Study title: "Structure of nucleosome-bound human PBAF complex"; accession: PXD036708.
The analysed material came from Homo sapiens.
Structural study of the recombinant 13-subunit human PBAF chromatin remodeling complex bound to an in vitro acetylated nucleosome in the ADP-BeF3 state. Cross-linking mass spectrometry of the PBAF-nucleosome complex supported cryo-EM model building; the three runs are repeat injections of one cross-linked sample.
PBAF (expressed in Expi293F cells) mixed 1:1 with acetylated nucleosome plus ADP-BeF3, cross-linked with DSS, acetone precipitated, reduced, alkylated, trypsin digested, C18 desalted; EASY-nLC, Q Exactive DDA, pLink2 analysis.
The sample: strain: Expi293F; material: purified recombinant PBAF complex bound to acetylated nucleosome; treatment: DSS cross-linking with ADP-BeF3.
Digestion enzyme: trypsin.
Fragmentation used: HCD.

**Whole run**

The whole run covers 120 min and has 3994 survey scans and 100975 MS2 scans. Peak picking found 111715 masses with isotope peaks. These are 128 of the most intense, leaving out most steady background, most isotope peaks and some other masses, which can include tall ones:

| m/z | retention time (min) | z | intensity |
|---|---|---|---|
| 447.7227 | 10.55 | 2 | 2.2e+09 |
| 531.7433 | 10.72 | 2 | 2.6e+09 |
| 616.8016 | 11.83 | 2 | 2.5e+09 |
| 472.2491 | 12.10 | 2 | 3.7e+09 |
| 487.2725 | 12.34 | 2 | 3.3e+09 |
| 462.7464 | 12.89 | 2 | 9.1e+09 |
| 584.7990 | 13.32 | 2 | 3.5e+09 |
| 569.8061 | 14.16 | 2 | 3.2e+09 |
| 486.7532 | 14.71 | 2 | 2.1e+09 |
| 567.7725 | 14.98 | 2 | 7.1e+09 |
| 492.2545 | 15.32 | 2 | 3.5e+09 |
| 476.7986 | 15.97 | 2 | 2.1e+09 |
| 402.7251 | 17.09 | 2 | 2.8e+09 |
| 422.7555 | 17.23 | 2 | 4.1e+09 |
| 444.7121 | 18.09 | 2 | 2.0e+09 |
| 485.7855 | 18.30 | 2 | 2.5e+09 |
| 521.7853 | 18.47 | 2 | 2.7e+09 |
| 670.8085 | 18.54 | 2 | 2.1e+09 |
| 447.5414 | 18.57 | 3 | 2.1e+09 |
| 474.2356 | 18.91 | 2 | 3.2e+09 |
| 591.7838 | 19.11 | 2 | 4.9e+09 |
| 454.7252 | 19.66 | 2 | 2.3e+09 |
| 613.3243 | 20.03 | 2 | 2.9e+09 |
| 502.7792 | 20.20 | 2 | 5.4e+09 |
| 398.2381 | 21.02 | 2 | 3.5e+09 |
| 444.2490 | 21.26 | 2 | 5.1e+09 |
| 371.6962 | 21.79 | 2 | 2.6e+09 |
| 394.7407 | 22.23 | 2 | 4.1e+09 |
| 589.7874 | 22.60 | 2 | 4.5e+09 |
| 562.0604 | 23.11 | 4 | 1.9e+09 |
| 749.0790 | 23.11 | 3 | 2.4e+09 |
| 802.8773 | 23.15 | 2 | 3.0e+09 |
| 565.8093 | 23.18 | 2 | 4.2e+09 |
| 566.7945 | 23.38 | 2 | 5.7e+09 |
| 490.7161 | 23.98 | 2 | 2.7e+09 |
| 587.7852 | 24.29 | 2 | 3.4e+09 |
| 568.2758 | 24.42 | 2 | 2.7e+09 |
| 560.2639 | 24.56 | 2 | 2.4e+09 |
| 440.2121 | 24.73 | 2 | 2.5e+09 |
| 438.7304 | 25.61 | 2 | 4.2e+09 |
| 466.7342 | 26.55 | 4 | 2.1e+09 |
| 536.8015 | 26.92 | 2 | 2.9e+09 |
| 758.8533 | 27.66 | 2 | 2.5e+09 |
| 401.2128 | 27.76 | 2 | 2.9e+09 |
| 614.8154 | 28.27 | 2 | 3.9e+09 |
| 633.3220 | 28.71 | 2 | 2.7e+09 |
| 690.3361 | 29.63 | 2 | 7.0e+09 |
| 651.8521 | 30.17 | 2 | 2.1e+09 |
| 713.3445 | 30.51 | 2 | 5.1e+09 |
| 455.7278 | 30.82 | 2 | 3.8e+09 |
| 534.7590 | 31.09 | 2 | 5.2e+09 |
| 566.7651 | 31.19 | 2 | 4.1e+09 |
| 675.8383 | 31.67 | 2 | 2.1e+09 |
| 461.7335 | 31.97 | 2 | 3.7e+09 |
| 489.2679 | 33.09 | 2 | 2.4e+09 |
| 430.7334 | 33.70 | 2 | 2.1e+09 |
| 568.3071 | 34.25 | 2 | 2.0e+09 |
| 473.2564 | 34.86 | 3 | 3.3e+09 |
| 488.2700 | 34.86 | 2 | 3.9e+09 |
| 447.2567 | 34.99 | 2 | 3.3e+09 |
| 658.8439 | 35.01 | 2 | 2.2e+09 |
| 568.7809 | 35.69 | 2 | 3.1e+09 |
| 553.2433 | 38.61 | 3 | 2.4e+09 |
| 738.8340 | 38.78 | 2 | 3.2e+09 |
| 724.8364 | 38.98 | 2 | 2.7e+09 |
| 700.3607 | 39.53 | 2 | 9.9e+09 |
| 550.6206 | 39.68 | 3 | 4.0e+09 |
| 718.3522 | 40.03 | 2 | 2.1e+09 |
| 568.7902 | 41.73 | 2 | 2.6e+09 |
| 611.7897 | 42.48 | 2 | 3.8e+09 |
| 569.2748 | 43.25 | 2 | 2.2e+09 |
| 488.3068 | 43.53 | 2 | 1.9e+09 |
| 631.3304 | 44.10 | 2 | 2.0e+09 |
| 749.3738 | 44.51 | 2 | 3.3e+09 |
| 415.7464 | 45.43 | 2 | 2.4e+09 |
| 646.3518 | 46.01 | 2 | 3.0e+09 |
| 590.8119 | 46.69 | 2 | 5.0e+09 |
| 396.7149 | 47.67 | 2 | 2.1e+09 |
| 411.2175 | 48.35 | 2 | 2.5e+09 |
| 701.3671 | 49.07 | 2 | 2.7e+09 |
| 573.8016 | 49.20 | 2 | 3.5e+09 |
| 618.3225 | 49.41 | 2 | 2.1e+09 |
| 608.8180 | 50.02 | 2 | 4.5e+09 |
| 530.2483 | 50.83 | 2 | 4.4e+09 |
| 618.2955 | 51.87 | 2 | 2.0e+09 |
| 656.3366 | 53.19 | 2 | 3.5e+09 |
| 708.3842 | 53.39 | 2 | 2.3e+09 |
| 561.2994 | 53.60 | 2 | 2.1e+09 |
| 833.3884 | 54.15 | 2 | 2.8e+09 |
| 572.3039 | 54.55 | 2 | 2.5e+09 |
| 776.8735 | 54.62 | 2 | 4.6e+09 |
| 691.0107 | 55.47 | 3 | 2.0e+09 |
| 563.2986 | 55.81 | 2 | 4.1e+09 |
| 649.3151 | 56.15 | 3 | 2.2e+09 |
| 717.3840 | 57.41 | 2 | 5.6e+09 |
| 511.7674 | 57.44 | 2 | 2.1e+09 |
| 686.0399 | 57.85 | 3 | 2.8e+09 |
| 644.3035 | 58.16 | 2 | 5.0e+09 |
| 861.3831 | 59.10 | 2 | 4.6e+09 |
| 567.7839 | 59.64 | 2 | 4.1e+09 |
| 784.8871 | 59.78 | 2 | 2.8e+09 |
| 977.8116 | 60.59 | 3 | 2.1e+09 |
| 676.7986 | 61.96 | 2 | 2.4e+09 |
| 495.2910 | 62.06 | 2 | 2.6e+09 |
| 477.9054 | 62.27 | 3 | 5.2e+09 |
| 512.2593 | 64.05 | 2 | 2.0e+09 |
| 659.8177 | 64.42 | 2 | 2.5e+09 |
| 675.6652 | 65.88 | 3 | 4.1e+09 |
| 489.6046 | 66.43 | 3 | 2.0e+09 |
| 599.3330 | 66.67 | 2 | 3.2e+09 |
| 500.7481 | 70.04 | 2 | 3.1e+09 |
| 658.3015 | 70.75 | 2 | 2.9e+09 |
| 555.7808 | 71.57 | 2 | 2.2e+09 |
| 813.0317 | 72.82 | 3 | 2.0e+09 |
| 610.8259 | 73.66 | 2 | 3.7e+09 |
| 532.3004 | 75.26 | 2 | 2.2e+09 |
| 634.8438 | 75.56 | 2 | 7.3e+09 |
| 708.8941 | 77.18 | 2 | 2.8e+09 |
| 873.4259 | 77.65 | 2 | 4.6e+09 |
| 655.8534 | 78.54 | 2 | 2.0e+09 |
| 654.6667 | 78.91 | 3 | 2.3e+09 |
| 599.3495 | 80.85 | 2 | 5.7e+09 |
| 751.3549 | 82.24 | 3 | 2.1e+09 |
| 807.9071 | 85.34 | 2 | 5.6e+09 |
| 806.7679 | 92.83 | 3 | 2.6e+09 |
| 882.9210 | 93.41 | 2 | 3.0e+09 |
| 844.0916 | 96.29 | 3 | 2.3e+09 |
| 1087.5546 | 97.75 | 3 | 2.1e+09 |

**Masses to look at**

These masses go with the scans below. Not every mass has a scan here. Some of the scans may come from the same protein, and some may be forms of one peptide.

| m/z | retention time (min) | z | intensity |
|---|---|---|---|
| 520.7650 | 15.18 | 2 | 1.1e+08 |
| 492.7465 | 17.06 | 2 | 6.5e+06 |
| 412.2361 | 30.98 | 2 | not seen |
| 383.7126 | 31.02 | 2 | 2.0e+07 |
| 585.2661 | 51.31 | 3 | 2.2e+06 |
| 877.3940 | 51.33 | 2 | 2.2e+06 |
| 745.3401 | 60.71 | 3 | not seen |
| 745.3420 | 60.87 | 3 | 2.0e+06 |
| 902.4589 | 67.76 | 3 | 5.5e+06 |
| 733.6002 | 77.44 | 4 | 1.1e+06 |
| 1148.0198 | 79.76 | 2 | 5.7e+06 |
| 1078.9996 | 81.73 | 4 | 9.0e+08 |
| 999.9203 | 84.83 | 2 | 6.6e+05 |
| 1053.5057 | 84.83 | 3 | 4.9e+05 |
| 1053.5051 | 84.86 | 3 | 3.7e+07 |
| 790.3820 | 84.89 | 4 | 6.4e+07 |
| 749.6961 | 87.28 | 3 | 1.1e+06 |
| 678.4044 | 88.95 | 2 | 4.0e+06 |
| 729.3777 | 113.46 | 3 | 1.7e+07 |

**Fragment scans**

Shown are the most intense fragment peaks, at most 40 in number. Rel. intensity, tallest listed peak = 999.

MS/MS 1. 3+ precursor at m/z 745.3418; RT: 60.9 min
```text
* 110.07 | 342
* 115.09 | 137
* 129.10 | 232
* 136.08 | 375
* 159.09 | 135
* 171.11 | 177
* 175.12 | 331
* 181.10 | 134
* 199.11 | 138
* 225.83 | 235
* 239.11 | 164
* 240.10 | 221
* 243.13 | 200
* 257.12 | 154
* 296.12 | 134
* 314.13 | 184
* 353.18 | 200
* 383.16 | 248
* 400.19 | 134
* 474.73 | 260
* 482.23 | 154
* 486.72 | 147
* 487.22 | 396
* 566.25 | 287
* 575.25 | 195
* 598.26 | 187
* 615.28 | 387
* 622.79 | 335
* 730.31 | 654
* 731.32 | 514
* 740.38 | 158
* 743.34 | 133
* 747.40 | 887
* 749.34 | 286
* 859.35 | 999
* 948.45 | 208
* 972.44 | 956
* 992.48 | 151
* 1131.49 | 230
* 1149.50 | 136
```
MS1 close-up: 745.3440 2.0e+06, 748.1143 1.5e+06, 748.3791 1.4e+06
Top hit: QQIESYPTDSILEDQSD[Dehydrated]QR (medium, 80%); alternatively QQIESYPTDSILEDQS[Dehydrated]DQR (very low, 10%)
Positional isomers that this scan does not fully resolve.
Protein: SWI/SNF-related matrix-associated actin-dependent regulator of chromatin subfamily B member 1 (SMARCB1, Q12824)
Peak labels (top candidate):
859.35	y7
972.44	y8
730.31	y6
487.22	y4
615.28	y5
136.08	Imm-Y
175.12	y1
749.34	b6
1131.49	b10-H2O
240.10	b2-NH3
243.13	int IE
353.18	b3-NH3
598.26	y5-NH3
314.13	int PTD
171.11	int PT-CO
239.11	b2-H2O
257.12	b2
482.23	b4-NH3
486.72	y8^2+
199.11	int PT
1149.50	b10
296.12	int PTD-H2O
400.19	y3
181.10	int PT-H2O
743.34	y13^2+

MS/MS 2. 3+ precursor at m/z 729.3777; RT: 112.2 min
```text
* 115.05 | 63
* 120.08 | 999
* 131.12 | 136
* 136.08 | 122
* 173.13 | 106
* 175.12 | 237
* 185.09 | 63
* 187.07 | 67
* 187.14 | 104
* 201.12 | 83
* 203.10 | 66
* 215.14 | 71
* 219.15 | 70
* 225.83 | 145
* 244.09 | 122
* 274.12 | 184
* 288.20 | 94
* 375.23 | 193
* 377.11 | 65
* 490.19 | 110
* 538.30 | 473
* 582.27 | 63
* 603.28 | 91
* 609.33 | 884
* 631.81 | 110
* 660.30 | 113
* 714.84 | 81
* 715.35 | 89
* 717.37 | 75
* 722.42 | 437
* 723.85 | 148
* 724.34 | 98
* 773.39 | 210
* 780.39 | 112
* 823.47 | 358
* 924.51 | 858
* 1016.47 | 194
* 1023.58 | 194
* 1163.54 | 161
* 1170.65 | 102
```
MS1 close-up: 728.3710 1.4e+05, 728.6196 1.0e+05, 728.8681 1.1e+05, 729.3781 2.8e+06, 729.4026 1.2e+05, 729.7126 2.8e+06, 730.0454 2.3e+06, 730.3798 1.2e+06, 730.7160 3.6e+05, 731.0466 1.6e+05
Top hit: LC[Carbamidomethyl]SELGLGGEFVTTIAYSIR (high, 99%)
Protein: SWI/SNF-related matrix-associated actin-dependent regulator of chromatin subfamily B member 1 (SMARCB1, Q12824)
Peak labels:
120.08	Imm-F
609.33	y5
924.51	y8
538.30	y4
722.42	y6
823.47	y7
175.12	y1
773.39	b7
1016.47	b10
1023.58	y9
375.23	y3
274.12	b2
1163.54	b11
244.09	int GGE
136.08	Imm-Y
660.30	b6
490.19	b4
173.13	int VT-CO
187.14	int TI-CO
1170.65	y10
288.20	y2
603.28	b5
201.12	int VT
215.14	int TI
187.07	int GE
203.10	int TT
377.11	int C[Carbamidomethyl]SE
185.09	int TT-H2O
115.05	int GG

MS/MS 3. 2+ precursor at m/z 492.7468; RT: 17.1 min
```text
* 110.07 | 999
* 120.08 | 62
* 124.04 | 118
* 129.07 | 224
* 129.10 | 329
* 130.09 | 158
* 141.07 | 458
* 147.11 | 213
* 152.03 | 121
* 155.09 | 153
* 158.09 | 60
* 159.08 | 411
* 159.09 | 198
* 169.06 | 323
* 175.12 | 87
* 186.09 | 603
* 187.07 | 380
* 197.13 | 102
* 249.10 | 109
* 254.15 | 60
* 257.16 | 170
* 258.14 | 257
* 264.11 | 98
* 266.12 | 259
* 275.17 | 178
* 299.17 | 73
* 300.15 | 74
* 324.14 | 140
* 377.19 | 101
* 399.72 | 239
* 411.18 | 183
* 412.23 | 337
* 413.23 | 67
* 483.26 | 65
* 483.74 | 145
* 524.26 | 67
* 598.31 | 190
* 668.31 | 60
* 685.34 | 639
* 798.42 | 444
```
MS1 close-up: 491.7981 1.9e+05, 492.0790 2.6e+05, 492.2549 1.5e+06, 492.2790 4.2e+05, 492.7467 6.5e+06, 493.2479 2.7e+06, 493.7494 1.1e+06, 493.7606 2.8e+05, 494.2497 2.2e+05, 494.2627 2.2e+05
Top hit: GQ[Deamidated]LSWHQK (fairly high, 95%)
Protein: SWI/SNF-related matrix-associated actin-dependent regulator of chromatin subfamily B member 1 (SMARCB1, Q12824)
Peak labels:
110.07	Imm-H
685.34	y5
798.42	y6
159.08	a2
187.07	b2
412.23	y3
129.10	y1-H2O
169.06	b2-H2O
266.12	int HQ
258.14	y2-NH3
399.72	y6^2+
147.11	y1
159.09	Imm-W
598.31	y4
411.18	int SWH
275.17	y2
257.16	y2-H2O
130.09	y1-NH3
483.74	precursor-H2O^2+
324.14	int WH
300.15	b3
524.26	int LSWH
668.31	y5-NH3

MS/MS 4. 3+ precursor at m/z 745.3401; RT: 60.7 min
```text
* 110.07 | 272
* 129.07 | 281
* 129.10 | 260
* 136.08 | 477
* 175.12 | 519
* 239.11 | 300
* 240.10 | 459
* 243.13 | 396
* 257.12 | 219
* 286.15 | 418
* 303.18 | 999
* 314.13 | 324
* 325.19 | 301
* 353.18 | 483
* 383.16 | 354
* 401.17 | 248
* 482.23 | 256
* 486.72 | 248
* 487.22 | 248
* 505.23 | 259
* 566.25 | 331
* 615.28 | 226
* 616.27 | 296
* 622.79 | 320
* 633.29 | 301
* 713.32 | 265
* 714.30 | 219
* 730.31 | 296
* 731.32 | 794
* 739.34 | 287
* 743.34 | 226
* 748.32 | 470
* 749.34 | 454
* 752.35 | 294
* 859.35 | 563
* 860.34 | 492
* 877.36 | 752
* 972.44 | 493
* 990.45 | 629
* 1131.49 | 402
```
Top hit: QQIES[Dehydrated]YPTDSILEDQSDQR (medium, 75%); alternatively QQIE[Dehydrated]SYPTDSILEDQSDQR (very low, 10%)
Positional isomers that this scan does not fully resolve.
Protein: SWI/SNF-related matrix-associated actin-dependent regulator of chromatin subfamily B member 1 (SMARCB1, Q12824)
Peak labels (top candidate):
303.18	y2
877.36	y7
990.45	y8
859.35	y7-H2O
175.12	y1
972.44	y8-H2O
353.18	b3-NH3
136.08	Imm-Y
748.32	y6
240.10	b2-NH3
286.15	y2-NH3
1131.49	b10
243.13	int IE
314.13	int PTD
633.29	y5
239.11	b2-H2O
730.31	y6-H2O
616.27	y5-NH3
752.35	y13^2+
739.34	precursor-H2O^3+
713.32	b6-H2O
505.23	y4
482.23	b4-NH3
487.22	y4-H2O
486.72	y8-H2O^2+
615.28	y5-H2O
743.34	y13-H2O^2+
714.30	b6-NH3
257.12	b2

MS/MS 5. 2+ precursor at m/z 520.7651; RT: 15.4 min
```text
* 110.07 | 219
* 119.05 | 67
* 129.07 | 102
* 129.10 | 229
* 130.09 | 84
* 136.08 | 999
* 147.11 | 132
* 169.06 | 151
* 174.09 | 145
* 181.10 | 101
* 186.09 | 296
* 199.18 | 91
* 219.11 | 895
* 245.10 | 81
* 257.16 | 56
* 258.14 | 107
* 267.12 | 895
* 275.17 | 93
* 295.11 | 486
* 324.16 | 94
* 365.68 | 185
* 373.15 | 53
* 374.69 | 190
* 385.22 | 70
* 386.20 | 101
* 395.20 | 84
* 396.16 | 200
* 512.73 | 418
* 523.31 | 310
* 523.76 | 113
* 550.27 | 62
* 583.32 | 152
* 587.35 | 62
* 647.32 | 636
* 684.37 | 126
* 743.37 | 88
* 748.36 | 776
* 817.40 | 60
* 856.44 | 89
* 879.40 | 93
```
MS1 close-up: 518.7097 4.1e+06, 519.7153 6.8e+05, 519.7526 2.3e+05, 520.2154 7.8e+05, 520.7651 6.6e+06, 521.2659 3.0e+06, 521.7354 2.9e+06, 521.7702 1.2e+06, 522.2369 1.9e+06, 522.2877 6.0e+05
Top hit: GQLSWH[Carbamidomethyl]QK (low, 60%)
Protein: SWI/SNF-related matrix-associated actin-dependent regulator of chromatin subfamily B member 1 (SMARCB1, Q12824), if the peptide is right
Peak labels:
748.36	b6-H2O
186.09	b2
129.10	y1-H2O
110.07	Imm-H
374.69	b6-H2O^2+
169.06	b2-NH3
147.11	y1
258.14	y2-NH3
386.20	b4
275.17	y2
130.09	y1-NH3
257.16	y2-H2O

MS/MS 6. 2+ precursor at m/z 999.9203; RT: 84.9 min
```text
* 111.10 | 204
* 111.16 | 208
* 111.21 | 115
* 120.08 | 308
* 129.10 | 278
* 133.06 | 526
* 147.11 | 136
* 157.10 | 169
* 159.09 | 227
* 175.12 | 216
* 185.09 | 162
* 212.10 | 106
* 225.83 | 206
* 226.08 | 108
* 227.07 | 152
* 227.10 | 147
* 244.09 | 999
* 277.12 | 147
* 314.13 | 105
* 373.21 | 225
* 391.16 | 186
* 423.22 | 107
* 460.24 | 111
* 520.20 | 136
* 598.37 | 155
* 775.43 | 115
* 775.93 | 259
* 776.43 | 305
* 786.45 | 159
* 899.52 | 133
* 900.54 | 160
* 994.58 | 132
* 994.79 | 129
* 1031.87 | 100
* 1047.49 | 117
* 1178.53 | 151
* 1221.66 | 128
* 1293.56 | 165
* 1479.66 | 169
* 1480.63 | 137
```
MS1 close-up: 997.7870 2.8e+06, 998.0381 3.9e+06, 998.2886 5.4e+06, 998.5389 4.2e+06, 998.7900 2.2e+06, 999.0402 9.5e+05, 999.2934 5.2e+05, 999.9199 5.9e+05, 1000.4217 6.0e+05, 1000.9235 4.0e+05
Top hit: DQFEWDMSEKENSPEK (high, 99%)
Protein: SWI/SNF-related matrix-associated actin-dependent regulator of chromatin subfamily B member 1 (SMARCB1, Q12824)
Peak labels:
244.09	b2
120.08	Imm-F
129.10	y1-H2O
159.09	Imm-W
373.21	y3
391.16	b3
157.10	int SP-CO
1479.66	y12
1293.56	y11
185.09	int SP
227.07	b2-NH3
1178.53	y10
277.12	int FE
227.10	int PE
520.20	b4
147.11	y1
1047.49	y9
460.24	y4
226.08	b2-H2O
314.13	int SPE

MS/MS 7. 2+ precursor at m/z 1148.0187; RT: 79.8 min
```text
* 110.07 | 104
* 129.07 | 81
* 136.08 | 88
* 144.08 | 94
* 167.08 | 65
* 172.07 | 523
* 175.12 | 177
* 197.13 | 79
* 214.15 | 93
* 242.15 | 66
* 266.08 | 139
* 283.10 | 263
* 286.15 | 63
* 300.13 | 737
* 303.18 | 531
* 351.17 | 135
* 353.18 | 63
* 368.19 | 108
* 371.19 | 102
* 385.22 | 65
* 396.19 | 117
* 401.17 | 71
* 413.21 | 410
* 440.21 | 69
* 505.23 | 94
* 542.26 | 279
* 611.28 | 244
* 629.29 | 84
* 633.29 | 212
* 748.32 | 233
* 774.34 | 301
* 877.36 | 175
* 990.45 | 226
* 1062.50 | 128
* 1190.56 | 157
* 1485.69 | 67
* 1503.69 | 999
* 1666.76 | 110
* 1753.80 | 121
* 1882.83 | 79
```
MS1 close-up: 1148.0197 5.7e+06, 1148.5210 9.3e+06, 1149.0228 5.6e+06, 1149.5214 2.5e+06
Top hit: [Carbamyl]-QQIESYPTDSILEDQSDQR (fairly high, 90%)
Protein: SWI/SNF-related matrix-associated actin-dependent regulator of chromatin subfamily B member 1 (SMARCB1, Q12824)
Peak labels:
1503.69	y13
300.13	b2
303.18	y2
172.07	b1
413.21	b3
774.34	b6-H2O
542.26	b4
283.10	b2-NH3
611.28	b5-H2O
748.32	y6
990.45	b8
633.29	y5
175.12	y1
877.36	y7
1190.56	y10
1062.50	y18^2+
1753.80	y15
396.19	b3-NH3
1666.76	y14
371.19	int QIE
144.08	a1
505.23	y4
214.15	int QI-CO
136.08	Imm-Y
629.29	b5
1882.83	y16
401.17	int PTDS
1485.69	y13-H2O
242.15	int QI
385.22	a3
286.15	y2-NH3
353.18	int QIE-H2O

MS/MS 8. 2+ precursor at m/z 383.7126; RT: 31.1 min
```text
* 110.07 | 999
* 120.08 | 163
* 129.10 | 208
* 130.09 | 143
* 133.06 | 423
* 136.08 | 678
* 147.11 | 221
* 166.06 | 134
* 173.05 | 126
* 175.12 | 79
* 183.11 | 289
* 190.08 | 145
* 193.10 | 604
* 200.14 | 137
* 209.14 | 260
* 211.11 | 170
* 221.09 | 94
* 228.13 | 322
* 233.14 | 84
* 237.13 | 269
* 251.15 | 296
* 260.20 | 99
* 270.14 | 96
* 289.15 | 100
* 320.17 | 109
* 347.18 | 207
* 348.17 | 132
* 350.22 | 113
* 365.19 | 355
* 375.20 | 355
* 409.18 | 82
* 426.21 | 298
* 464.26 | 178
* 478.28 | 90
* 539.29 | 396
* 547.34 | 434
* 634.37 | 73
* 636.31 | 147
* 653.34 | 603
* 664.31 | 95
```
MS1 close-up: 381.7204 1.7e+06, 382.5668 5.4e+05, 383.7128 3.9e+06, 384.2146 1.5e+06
Top hit: LNIHVGN (high, 99%)
Protein: SWI/SNF-related matrix-associated actin-dependent regulator of chromatin subfamily B member 1 (SMARCB1, Q12824)
Peak labels:
110.07	Imm-H
653.34	y6
133.06	y1
539.29	y5
365.19	int NIH
375.20	precursor-NH3^2+
228.13	b2
426.21	y4
251.15	int IH
237.13	int HV
209.14	int HV-CO
464.26	int NIHV
211.11	b2-NH3
636.31	y6-NH3
190.08	y2
200.14	a2
173.05	y2-NH3
350.22	int IHV
289.15	y3
478.28	b4
409.18	y4-NH3
634.37	b6

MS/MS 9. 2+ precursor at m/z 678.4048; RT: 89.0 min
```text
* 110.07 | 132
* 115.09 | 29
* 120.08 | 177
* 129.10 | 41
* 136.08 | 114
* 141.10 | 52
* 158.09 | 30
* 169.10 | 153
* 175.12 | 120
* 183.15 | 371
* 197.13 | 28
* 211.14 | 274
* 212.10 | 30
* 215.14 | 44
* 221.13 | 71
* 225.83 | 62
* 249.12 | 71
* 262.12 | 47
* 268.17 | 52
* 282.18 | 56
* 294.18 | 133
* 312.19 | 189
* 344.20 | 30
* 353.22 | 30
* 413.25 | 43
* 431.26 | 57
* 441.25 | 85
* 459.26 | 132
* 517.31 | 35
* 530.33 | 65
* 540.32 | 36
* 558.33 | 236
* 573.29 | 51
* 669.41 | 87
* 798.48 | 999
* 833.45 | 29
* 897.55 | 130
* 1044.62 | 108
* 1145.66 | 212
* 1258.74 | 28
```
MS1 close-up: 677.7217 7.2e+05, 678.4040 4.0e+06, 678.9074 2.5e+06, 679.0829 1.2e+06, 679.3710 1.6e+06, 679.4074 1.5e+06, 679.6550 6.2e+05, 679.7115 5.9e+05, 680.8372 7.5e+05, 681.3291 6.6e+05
Top hit: PLTFVPAIASAIR (high, 99%)
Protein: SWI/SNF-related matrix-associated actin-dependent regulator of chromatin subfamily B member 1 (SMARCB1, Q12824)
Peak labels:
798.48	y8
183.15	a2
211.14	b2
558.33	b5
1145.66	y11
312.19	b3
120.08	Imm-F
169.10	int PA
294.18	b3-H2O
459.26	b4
897.55	y9
175.12	y1
1044.62	y10
669.41	precursor-H2O^2+
441.25	b4-H2O
221.13	int TF-CO
249.12	int TF
530.33	a5
431.26	a4
282.18	int PAI
268.17	int VPA
141.10	int PA-CO
215.14	int LT
540.32	b5-H2O
517.31	y5
353.22	int PAIA
158.09	y1-NH3
344.20	int FVP
197.13	int VP

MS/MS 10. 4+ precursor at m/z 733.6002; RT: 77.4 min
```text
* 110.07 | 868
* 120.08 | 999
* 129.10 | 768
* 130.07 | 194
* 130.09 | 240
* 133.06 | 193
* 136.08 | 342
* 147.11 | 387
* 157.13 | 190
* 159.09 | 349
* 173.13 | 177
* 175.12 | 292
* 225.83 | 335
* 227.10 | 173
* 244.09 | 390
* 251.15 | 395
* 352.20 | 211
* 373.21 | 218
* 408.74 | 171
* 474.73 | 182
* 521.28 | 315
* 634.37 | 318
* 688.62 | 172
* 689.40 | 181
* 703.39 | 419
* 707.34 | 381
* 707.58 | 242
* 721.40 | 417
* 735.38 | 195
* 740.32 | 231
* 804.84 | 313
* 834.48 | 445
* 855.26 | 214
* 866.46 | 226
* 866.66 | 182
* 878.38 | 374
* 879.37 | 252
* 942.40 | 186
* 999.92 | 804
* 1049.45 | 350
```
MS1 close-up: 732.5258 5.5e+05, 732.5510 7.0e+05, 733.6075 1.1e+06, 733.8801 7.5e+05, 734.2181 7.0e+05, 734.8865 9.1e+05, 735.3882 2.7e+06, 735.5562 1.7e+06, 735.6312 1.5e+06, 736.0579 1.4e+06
Top hit: IHVGNISLVDQFEWDMSEKENSPEK (high, 99%)
Protein: SWI/SNF-related matrix-associated actin-dependent regulator of chromatin subfamily B member 1 (SMARCB1, Q12824)
Peak labels:
120.08	Imm-F
110.07	Imm-H
999.92	y16^2+
129.10	y1-H2O
834.48	b8
703.39	b7-H2O
721.40	b7
251.15	b2
244.09	int DQ
147.11	y1
878.38	y14^2+
1049.45	y17^2+
159.09	Imm-W
634.37	b6
521.28	b5
804.84	y13^2+
130.09	y1-NH3
740.32	y12^2+
373.21	y3
352.20	b7-H2O^2+
227.10	int PE
408.74	b8-H2O^2+

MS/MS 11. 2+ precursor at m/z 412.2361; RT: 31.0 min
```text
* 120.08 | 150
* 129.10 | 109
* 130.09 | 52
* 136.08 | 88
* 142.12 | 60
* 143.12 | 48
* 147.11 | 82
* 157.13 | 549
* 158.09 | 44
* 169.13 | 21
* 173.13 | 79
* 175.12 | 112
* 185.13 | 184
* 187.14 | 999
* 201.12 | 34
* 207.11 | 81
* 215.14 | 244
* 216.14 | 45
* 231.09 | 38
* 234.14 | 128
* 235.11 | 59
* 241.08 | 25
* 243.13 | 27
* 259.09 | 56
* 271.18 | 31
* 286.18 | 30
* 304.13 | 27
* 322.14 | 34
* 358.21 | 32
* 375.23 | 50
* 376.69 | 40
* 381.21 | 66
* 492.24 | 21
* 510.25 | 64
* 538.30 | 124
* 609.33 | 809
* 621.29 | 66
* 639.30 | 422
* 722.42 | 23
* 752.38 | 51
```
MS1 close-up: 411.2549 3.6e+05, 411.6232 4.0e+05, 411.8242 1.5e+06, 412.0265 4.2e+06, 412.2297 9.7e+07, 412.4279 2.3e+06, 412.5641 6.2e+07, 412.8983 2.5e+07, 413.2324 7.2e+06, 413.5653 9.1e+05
Against scan 2, this peptide measures about 1362.65 Da lighter. The peaks in common include that scan's y1, y3, y4, y5 and y6.
Top hit: TIAYSIR (high, 98%)
Protein: SWI/SNF-related matrix-associated actin-dependent regulator of chromatin subfamily B member 1 (SMARCB1, Q12824)
Peak labels:
187.14	a2
609.33	y5
157.13	int IA-CO
215.14	b2
185.13	int IA
538.30	y4
175.12	y1
136.08	Imm-Y
207.11	int AY-CO
173.13	int SI-CO
235.11	int AY
375.23	y3
158.09	y1-NH3
322.14	int AYS
201.12	int SI
358.21	y3-NH3
271.18	y2-NH3
286.18	b3
304.13	int AYS-H2O
722.42	y6

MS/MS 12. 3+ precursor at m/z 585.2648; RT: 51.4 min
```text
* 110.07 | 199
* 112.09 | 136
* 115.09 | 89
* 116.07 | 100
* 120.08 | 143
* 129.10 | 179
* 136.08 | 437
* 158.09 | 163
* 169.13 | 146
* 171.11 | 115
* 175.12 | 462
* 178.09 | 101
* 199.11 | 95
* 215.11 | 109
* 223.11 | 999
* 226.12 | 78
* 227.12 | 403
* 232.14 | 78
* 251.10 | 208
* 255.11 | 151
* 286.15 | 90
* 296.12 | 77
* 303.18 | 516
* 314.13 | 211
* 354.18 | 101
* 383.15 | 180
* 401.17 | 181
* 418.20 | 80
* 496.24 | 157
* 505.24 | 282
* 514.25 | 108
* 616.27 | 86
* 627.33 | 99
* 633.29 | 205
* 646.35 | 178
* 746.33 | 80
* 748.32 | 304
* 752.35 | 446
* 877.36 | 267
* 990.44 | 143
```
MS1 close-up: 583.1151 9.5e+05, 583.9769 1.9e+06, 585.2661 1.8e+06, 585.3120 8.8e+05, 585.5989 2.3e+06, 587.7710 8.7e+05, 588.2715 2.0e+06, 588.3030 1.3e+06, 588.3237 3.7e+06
Relative to scan 7, this peptide measures about 541.25 Da lighter. Shared peaks include scan 7's y1, y2, y4, y5, y6 and y7.
Top hit: SYPTDSILEDQSDQR (high, 99%)
Protein: SWI/SNF-related matrix-associated actin-dependent regulator of chromatin subfamily B member 1 (SMARCB1, Q12824)
Peak labels:
223.11	a2
303.18	y2
175.12	y1
752.35	y13^2+
136.08	Imm-Y
748.32	y6
505.24	y4
877.36	y7
314.13	int PTD
251.10	b2
633.29	y5
401.17	int PTDS
158.09	y1-NH3
990.44	y8
112.09	Imm-R-NH3
171.11	int PT-CO
514.25	int PTDSI
627.33	int PTDSIL
199.11	int PT
286.15	y2-NH3
616.27	y5-NH3
746.33	b7-H2O
418.20	y3
296.12	int PTD-H2O

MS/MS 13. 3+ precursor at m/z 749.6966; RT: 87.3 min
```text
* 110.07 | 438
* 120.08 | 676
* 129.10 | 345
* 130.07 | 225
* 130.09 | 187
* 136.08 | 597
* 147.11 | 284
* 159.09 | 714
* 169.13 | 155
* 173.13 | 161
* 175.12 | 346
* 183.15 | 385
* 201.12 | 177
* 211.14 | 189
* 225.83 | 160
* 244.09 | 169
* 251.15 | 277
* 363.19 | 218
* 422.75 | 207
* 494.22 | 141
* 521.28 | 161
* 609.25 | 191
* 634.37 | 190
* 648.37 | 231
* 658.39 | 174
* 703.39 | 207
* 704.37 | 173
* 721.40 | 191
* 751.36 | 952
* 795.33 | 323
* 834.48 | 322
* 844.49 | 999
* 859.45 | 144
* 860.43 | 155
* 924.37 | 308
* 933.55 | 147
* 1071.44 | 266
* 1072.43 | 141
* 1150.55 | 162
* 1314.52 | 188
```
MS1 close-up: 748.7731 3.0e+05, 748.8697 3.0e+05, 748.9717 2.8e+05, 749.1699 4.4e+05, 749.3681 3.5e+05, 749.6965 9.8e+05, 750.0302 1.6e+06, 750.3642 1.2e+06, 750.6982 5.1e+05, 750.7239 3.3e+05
Against scan 10, this peptide measures about 684.30 Da lighter. Recurring here: scan 10's b2, b5, b6, b7, b8 and y1.
Top hit: IHVGNISLVDQFEWDMSEK (high, 99%)
Protein: SWI/SNF-related matrix-associated actin-dependent regulator of chromatin subfamily B member 1 (SMARCB1, Q12824)
Peak labels:
159.09	Imm-W
120.08	Imm-F
110.07	Imm-H
129.10	y1-H2O
795.33	y6
834.48	b8
924.37	y7
147.11	y1
251.15	b2
1071.44	y8
363.19	y3
703.39	b7-H2O
609.25	y5
721.40	b7
634.37	b6
1314.52	y10
130.09	y1-NH3
201.12	int IS
704.37	b7-NH3
244.09	int DQ
521.28	b5
173.13	int IS-CO
933.55	b9
494.22	y4

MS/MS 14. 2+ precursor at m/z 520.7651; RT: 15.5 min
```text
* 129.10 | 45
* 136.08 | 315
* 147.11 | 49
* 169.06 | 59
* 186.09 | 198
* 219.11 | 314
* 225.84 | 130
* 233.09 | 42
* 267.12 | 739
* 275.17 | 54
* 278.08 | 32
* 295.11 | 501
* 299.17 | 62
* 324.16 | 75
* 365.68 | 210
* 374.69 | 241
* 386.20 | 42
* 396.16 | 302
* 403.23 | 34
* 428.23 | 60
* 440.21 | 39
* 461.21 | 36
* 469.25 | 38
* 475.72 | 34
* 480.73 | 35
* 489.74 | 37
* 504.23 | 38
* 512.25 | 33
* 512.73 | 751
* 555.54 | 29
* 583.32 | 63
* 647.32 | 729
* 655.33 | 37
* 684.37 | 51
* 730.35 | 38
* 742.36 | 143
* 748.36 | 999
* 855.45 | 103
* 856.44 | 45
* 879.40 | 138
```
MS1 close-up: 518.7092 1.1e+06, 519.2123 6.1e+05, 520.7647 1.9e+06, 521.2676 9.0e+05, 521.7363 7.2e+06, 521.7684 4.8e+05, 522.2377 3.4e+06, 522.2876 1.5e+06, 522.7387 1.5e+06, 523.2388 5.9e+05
Top hit: GQLSWH[Carbamidomethyl]QK (fairly high, 90%)
Protein: SWI/SNF-related matrix-associated actin-dependent regulator of chromatin subfamily B member 1 (SMARCB1, Q12824)
Peak labels:
186.09	b2
742.36	y5
855.45	y6
299.17	b3
428.23	y6^2+
169.06	b2-NH3
275.17	y2
147.11	y1
129.10	y1-H2O
386.20	b4
469.25	y3
655.33	y4
512.25	precursor-NH3^2+

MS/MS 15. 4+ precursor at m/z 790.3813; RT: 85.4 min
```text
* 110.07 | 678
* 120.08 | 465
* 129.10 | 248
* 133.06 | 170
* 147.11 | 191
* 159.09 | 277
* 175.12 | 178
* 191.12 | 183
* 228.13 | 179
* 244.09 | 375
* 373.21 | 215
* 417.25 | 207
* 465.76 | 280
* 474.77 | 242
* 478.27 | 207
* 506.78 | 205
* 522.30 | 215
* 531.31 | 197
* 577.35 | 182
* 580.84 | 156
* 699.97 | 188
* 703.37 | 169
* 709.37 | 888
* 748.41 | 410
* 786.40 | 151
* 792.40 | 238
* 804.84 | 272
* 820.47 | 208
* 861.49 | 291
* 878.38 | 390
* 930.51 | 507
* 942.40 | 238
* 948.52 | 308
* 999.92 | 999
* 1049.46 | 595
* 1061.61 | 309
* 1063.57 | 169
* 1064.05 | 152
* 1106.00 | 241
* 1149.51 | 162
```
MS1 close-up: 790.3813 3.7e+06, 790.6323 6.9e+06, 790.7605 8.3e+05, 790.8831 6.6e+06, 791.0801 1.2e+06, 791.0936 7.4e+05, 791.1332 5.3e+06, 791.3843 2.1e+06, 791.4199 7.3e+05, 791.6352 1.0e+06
Compared with scan 10, this peptide measures about 227.12 Da heavier. Recurring here: scan 10's y1, y3, y13^2+, y14^2+, y16^2+ and y17^2+. Moved by the same mass: scan 10's b2 to 478.27 (b4 here), b5 to 748.41 (b7 here), b6 to 861.49 (b8 here), b7 to 948.52 (b9 here), b8 to 1061.61 (b10 here).
Top hit: LNIHVGNISLVDQFEWDMSEKENSPEK (high, 99%)
Protein: SWI/SNF-related matrix-associated actin-dependent regulator of chromatin subfamily B member 1 (SMARCB1, Q12824)
Peak labels:
999.92	y16^2+
110.07	Imm-H
1049.46	y17^2+
930.51	b9-H2O
120.08	Imm-F
748.41	b7
878.38	y14^2+
244.09	int DQ
1061.61	b10
948.52	b9
861.49	b8
465.76	b9-H2O^2+
159.09	Imm-W
804.84	y13^2+
129.10	y1-H2O
474.77	b9^2+
1106.00	y18^2+
942.40	y15^2+
373.21	y3
522.30	b10-H2O^2+
478.27	b4
531.31	b10^2+
147.11	y1
699.97	y17^3+
577.35	b5
228.13	b2
1149.51	y19^2+
580.84	b11^2+

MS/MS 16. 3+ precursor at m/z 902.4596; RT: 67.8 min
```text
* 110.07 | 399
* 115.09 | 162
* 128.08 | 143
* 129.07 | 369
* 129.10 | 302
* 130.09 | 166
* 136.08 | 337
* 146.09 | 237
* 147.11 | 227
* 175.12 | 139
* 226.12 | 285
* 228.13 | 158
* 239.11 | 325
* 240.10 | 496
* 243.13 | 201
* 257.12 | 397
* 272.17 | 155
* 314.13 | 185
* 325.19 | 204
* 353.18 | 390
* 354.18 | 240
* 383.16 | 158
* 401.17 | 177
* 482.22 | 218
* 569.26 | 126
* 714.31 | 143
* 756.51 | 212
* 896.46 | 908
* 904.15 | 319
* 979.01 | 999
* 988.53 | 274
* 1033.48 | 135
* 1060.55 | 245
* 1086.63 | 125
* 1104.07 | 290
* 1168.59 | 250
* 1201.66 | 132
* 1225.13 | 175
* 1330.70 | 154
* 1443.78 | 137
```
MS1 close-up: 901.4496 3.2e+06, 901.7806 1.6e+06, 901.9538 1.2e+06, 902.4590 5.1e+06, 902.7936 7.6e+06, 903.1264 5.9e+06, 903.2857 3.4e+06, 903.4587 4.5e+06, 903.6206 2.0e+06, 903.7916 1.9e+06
Top hit: QQIESYPTDSILEDQSDQRVIIK (high, 99%)
Protein: SWI/SNF-related matrix-associated actin-dependent regulator of chromatin subfamily B member 1 (SMARCB1, Q12824)
Peak labels:
979.01	y17^2+
896.46	precursor-H2O^3+
240.10	b2-NH3
257.12	b2
353.18	b3-NH3
136.08	Imm-Y
239.11	b2-H2O
129.10	y1-H2O
1104.07	y19^2+
1168.59	y20^2+
1060.55	y18^2+
147.11	y1
482.22	b4-NH3
756.51	y6
243.13	int IE
314.13	int PTD
401.17	int PTDS
1225.13	y21^2+
130.09	y1-NH3
1330.70	y11
1443.78	y12
1201.66	y10
569.26	b5-NH3
1086.63	y9

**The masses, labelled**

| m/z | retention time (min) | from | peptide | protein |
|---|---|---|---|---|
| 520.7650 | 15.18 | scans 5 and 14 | GQLSWH[Carbamidomethyl]QK | SMARCB1 |
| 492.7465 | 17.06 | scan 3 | GQ[Deamidated]LSWHQK | SMARCB1 |
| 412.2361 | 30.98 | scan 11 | TIAYSIR | SMARCB1 |
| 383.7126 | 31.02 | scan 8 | LNIHVGN | SMARCB1 |
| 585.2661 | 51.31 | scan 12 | SYPTDSILEDQSDQR | SMARCB1 |
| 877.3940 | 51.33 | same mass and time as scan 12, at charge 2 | SYPTDSILEDQSDQR | SMARCB1 |
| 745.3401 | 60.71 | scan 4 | QQIES[Dehydrated]YPTDSILEDQSDQR (site uncertain) | SMARCB1 |
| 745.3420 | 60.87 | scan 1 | QQIESYPTDSILEDQSD[Dehydrated]QR (site uncertain) | SMARCB1 |
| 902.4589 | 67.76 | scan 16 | QQIESYPTDSILEDQSDQRVIIK | SMARCB1 |
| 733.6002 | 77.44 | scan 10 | IHVGNISLVDQFEWDMSEKENSPEK | SMARCB1 |
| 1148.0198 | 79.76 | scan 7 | [Carbamyl]-QQIESYPTDSILEDQSDQR | SMARCB1 |
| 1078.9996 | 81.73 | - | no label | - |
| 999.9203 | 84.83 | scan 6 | DQFEWDMSEKENSPEK | SMARCB1 |
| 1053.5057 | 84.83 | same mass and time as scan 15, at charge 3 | LNIHVGNISLVDQFEWDMSEKENSPEK | SMARCB1 |
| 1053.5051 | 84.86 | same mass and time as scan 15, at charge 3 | LNIHVGNISLVDQFEWDMSEKENSPEK | SMARCB1 |
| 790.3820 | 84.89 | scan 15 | LNIHVGNISLVDQFEWDMSEKENSPEK | SMARCB1 |
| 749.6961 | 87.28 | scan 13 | IHVGNISLVDQFEWDMSEK | SMARCB1 |
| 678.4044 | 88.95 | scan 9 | PLTFVPAIASAIR | SMARCB1 |
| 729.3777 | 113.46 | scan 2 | LC[Carbamidomethyl]SELGLGGEFVTTIAYSIR | SMARCB1 |

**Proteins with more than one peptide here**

- Scans 1, 2, 3, 4, 6, 7, 8, 9, 10, 11, 12, 13, 14, 15 and 16: 12 peptides of SWI/SNF-related matrix-associated actin-dependent regulator of chromatin subfamily B member 1 (SMARCB1, Q12824). These scans cover residues 230-292 and 297-324 of its 385 residues. Scan 5 may belong here too.